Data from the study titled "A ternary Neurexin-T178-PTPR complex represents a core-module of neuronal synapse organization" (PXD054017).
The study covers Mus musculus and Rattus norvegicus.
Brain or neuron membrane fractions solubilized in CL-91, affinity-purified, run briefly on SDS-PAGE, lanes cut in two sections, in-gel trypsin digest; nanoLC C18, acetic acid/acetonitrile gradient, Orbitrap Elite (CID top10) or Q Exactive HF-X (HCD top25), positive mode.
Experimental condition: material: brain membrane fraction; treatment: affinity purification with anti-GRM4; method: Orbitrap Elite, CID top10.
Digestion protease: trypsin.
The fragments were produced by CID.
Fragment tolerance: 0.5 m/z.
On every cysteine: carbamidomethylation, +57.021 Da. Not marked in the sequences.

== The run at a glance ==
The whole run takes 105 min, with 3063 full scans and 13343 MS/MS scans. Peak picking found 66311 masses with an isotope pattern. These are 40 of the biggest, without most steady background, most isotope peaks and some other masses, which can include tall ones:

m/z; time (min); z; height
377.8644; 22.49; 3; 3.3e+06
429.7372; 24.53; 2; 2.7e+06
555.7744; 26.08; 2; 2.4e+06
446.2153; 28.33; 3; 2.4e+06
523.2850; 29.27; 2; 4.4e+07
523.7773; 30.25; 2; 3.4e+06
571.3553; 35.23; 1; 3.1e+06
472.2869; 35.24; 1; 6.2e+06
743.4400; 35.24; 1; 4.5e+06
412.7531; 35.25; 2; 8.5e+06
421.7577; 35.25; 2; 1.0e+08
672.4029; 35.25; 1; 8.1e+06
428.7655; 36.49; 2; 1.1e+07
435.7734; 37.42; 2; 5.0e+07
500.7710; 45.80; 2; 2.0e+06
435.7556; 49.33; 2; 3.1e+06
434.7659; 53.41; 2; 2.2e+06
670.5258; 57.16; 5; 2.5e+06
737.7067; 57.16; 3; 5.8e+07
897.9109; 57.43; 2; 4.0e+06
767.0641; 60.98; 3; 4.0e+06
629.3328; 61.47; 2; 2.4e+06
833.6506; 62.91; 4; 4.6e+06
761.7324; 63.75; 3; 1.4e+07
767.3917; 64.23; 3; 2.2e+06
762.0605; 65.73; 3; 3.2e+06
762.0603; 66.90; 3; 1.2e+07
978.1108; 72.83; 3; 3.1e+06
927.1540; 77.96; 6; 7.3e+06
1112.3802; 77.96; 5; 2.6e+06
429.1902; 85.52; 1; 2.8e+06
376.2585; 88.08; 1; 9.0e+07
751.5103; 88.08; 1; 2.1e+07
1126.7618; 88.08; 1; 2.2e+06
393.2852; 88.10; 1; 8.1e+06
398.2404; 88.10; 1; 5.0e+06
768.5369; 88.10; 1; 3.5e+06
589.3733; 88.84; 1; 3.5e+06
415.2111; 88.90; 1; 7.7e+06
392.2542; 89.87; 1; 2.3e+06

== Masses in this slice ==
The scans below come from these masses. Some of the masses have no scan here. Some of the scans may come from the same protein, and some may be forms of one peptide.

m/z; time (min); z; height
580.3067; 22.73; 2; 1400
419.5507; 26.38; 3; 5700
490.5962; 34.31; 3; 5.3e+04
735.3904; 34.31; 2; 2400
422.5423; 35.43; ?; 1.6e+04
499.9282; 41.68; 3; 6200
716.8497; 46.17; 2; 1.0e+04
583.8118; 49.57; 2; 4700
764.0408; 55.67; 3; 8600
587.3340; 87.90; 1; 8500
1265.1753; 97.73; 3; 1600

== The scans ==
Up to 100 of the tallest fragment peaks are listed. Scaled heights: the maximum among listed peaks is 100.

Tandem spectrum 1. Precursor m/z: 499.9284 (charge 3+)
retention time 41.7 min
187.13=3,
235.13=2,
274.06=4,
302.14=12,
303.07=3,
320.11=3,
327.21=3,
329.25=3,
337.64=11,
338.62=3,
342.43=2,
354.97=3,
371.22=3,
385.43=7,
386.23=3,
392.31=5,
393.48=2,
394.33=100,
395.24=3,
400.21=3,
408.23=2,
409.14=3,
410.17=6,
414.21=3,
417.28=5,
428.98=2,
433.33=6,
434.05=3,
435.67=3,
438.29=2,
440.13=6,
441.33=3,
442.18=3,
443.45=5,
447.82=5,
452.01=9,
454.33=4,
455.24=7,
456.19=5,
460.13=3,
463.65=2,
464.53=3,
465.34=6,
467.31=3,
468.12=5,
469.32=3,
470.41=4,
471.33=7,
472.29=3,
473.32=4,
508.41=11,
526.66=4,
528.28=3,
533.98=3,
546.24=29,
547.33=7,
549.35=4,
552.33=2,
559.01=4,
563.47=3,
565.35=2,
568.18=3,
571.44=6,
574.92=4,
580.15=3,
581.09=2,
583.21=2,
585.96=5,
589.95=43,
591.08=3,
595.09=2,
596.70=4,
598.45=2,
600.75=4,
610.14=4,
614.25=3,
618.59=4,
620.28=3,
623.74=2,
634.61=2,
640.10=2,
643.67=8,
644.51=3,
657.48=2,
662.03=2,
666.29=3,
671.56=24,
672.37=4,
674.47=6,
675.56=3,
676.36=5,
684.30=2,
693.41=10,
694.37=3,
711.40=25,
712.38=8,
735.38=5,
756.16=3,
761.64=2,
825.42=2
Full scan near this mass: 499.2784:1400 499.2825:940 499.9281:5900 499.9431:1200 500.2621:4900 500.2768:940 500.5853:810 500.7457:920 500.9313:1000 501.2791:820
Assignments:
ion	m/z
y_6^2	394.33
y_9^2	589.95
y_4	546.24
b_5	711.40
y_10^2	671.56
b_2-18	302.14
y_8^2	508.41
y_5^2	337.64
b_5-18	693.41
y_7^2	452.01
b_5 isotope	712.38
y_4 isotope	547.33
y_5	674.47
y_3	417.28
b_5-18 isotope	694.37
b_2	320.11
y_5 isotope	675.56
Possible peptides:
1. K(fo)YYLDLKENQR (tentative)
2. (fo)-KYYLDLKENQR (doubtful)
The fragments leave the site open.

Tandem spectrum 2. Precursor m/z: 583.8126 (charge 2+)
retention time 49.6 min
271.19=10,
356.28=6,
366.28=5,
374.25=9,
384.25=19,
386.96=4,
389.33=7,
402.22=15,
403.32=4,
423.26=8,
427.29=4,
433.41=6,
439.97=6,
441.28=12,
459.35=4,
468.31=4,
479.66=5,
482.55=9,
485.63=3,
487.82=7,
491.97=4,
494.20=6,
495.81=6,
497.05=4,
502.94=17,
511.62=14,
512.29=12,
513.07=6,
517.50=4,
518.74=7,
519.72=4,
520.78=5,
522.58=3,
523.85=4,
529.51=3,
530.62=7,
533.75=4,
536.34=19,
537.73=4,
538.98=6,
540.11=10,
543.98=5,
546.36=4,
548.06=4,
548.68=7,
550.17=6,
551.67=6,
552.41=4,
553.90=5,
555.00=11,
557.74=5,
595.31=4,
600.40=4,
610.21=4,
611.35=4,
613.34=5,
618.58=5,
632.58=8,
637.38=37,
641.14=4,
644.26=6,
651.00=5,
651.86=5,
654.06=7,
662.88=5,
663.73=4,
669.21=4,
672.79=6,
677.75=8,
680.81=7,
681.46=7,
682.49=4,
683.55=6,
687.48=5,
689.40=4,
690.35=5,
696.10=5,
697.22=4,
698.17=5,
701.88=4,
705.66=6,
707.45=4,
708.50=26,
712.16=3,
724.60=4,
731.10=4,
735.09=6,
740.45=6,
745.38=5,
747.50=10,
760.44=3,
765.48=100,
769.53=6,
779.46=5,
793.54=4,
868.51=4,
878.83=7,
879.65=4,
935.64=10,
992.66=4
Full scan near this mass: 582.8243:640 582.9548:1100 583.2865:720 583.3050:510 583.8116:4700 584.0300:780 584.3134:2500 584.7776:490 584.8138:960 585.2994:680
Assignments:
ion	m/z
y_7	765.48
y_5	637.38
y_6	708.50
b_5-18	384.25
y_4	536.34
y_10-18^2	502.94
b_5	402.22
b_7-18	512.29
b_6-18	441.28
b_4-18 or y_2-17	271.19
y_7-18	747.50
y_9	935.64
a_5	374.25
y_3	389.33
b_8-18	613.34
b_5 isotope	403.32
b_9-18	760.44
Possible peptides:
1. SGSGLGATFTLR (confident)

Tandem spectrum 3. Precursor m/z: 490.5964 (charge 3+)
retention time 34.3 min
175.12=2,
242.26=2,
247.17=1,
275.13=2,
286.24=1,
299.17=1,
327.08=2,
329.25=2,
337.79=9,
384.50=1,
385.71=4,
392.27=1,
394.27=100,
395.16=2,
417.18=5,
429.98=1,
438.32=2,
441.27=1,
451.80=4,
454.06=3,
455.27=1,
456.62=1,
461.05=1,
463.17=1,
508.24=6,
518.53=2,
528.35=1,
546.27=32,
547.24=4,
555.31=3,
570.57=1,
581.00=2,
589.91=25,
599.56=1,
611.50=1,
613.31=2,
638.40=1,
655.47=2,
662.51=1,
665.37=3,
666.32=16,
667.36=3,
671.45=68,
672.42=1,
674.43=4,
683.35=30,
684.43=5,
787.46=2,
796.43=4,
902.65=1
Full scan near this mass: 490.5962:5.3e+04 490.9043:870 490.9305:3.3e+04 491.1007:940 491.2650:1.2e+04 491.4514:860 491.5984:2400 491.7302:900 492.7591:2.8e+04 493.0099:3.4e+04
Assignments:
ion	m/z
y_6^2	394.27
y_10^2	671.45
y_4	546.27
b_5	683.35
y_9^2	589.91
b_5-17	666.32
y_5^2	337.79
y_8^2	508.24
b_5 isotope	684.43
y_3	417.18
y_4 isotope	547.24
y_7^2	451.80
b_6	796.43
y_5	674.43
b_5-17 isotope	667.36
b_5-18	665.37
y_6	787.46
Possible peptides:
1. KYYLDLKENQR (confident)

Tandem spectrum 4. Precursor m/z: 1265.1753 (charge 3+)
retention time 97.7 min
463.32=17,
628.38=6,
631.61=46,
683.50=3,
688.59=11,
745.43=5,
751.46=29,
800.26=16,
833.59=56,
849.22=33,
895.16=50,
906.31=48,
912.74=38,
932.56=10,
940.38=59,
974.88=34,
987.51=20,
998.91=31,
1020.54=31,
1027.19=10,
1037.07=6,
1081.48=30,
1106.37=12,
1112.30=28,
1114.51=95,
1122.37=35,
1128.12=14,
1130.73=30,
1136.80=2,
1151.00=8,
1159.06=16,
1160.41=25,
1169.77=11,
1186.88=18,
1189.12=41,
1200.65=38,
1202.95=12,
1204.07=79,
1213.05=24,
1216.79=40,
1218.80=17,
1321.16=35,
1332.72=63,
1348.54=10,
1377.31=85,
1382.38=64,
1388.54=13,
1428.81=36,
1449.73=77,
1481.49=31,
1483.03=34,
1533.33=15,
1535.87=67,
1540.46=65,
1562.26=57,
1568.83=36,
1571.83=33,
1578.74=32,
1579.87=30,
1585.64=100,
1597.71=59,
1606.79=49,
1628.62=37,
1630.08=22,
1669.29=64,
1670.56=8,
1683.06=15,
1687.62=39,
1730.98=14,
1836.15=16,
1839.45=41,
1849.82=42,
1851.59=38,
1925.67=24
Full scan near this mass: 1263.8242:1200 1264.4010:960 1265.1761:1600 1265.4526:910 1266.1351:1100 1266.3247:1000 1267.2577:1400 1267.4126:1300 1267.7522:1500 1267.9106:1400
Assignments: -
Possible peptides: no confident match

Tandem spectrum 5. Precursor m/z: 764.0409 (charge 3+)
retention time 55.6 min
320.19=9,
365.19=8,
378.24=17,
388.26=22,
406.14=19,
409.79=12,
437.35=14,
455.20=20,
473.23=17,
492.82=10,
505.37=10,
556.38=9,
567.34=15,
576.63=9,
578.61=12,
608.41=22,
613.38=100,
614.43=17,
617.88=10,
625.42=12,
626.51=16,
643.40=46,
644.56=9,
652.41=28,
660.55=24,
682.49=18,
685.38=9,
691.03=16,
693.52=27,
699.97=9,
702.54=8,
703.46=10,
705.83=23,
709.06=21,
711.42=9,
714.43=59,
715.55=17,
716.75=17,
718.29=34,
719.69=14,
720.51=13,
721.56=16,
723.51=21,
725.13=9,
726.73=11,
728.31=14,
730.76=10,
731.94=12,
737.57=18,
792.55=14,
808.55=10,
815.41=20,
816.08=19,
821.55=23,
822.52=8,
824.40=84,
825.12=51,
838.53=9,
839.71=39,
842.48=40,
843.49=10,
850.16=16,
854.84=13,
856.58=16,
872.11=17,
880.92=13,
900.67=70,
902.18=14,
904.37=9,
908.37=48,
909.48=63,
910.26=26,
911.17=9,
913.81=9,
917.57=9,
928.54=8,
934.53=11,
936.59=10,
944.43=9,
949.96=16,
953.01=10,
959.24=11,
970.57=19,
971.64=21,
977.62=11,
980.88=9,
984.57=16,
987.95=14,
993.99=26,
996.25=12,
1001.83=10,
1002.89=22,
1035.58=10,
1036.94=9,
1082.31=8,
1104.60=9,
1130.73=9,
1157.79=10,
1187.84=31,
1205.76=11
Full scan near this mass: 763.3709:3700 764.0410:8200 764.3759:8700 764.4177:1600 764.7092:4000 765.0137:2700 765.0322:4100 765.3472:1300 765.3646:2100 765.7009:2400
Assignments:
ion	m/z
y_6	613.38
y_14^2	824.40
y_16-18^2	900.67
y_16^2	909.48
y_7	714.43
b_7	643.40
y_8	842.48
b_15^2	839.71
y_12^2	718.29
y_11^2	660.55
y_9	970.57
b_5	473.23
y_6 isotope	614.43
y_7 isotope	715.55
b_9	856.58
y_10^2	567.34
b_7-18	625.42
y_17^2	959.24
y_8 isotope	843.49
b_13^2	725.13
b_9-18	838.53
b_7 isotope	644.56
Possible peptides:
1. ASQSVGINVDWYQQTPGQSPK (confident)

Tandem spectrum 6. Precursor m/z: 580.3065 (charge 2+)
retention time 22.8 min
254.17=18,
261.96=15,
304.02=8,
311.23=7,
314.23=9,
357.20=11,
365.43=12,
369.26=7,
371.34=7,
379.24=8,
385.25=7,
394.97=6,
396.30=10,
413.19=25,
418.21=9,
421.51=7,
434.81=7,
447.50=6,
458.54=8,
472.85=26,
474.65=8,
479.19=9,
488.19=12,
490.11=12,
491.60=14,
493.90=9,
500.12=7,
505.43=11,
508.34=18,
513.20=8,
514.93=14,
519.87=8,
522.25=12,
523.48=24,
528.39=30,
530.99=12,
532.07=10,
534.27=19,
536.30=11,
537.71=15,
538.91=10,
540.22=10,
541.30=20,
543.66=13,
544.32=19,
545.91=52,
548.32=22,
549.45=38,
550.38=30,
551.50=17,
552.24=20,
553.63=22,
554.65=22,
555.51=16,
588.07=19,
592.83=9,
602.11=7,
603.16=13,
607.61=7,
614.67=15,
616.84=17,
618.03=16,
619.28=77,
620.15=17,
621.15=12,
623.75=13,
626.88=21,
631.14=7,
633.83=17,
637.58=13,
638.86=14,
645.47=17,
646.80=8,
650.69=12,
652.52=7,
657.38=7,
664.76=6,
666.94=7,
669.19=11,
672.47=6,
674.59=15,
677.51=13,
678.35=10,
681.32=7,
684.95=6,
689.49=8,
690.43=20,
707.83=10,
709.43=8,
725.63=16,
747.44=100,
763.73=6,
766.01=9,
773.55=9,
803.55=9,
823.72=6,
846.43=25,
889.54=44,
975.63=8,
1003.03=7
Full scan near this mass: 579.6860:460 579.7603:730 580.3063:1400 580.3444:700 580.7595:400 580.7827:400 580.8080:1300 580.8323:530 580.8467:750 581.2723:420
Assignments:
ion	m/z
y_8	747.44
y_6	619.28
y_9	846.43
b_4	413.19
b_6	541.30
y_7	690.43
y_5-18	544.32
y_6 isotope	620.15
b_3	314.23
y_3	418.21
a_4	385.25
y_7-18	672.47
Possible peptides:
1. IAEVGAGGSK(fo)SR (tentative)
2. IAEVGAGGSKS(fo)R (doubtful)
3. IAEVGAGGS(fo)KSR (doubtful)
The fragments leave the site open.

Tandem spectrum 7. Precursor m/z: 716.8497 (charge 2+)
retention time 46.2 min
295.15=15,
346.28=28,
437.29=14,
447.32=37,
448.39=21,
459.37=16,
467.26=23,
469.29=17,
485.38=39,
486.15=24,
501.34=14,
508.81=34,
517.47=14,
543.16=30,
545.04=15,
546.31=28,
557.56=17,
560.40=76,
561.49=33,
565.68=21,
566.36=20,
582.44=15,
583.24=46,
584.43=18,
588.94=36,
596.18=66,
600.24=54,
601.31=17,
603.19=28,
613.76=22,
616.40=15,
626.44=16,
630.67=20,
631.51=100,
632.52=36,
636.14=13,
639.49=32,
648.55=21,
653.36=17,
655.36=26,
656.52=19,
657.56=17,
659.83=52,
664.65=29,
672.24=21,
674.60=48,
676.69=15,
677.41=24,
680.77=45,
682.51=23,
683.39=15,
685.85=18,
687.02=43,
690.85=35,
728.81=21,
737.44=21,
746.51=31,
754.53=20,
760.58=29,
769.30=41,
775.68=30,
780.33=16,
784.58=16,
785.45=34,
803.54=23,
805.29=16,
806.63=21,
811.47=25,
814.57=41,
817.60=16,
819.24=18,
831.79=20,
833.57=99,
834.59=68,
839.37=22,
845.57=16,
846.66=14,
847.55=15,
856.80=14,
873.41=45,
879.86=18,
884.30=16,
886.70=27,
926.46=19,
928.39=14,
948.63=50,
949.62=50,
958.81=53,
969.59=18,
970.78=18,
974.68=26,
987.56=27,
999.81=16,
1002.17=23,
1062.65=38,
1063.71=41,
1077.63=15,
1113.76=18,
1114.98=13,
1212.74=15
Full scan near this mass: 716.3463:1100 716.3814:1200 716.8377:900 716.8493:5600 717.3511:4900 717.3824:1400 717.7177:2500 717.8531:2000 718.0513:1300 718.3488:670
Assignments:
ion	m/z
y_7	631.51
y_9	833.57
y_6	560.40
y_9 isotope	834.59
y_12^2	596.18
b_5	600.24
y_10	948.63
b_8	873.41
b_4	485.38
y_11	1062.65
y_5	447.32
y_7 isotope	632.52
y_6 isotope	561.49
y_4	346.28
b_4-18	467.26
b_5 isotope	601.31
b_5-18	582.44
Possible peptides:
1. (pyro)-QMKNDMAALTAAGK (confident)

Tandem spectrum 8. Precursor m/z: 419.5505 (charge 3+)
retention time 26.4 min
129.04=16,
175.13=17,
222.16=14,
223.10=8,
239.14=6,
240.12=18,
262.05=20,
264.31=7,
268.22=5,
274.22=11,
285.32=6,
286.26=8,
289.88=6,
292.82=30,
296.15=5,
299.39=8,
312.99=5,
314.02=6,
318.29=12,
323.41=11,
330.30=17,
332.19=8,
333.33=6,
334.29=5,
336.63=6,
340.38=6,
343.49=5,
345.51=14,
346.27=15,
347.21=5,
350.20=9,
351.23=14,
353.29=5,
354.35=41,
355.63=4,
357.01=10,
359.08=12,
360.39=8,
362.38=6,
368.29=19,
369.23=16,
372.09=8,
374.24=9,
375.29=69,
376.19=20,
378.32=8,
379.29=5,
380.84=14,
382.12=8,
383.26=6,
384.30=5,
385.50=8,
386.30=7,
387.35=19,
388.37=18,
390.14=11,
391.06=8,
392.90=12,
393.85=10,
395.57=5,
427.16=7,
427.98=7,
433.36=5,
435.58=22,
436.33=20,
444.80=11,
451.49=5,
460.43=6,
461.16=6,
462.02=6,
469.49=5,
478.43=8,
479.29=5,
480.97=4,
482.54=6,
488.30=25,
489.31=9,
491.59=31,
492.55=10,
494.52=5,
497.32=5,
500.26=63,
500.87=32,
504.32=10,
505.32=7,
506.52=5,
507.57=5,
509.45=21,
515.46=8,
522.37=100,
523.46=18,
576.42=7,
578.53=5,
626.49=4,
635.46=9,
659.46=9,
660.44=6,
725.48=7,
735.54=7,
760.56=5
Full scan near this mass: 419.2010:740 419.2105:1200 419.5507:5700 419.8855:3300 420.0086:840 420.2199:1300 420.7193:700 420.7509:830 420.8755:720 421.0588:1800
Assignments:
ion	m/z
y_4	522.37
y_3	375.29
y_8-18^2	500.26
y_8^2	509.45
y_3 isotope	376.19
b_6^2	368.29
y_4 isotope	523.46
y_1	175.13
y_5^2	330.30
y_6^2	380.84
b_2-18	222.16
b_3-18	351.23
y_7^2	444.80
y_2	274.22
y_4-18	504.32
y_5	659.46
b_4	497.32
Possible peptides:
1. (pyro)-QKEQTHFTVR (confident)

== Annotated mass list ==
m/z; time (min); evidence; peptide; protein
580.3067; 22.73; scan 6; IAEVGAGGSK(fo)SR (site uncertain); Purb
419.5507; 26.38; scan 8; (pyro)-QKEQTHFTVR; Mrpl12
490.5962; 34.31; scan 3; KYYLDLKENQR; Purb (or a close relative)
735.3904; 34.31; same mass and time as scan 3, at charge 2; KYYLDLKENQR; Purb (or a close relative)
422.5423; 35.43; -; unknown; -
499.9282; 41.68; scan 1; K(fo)YYLDLKENQR (site uncertain); Purb (or a close relative)
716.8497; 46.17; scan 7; (pyro)-QMKNDMAALTAAGK; Atp5f1c
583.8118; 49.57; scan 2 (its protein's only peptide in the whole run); SGSGLGATFTLR; Mrpl19 (rests on one peptide)
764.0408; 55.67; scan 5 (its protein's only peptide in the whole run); ASQSVGINVDWYQQTPGQSPK; RCG64257 (A6KMY6) (rests on one peptide)
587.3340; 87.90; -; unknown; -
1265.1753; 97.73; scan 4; unknown; -

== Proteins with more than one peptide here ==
- Scans 1, 3 and 6: 2 peptides of Transcriptional regulator protein Pur-beta (Purb, O35295, Mus musculus). These scans cover residues 73-84 and 142-152 of its 324 residues. 1 of the peptides could also come from a close relative.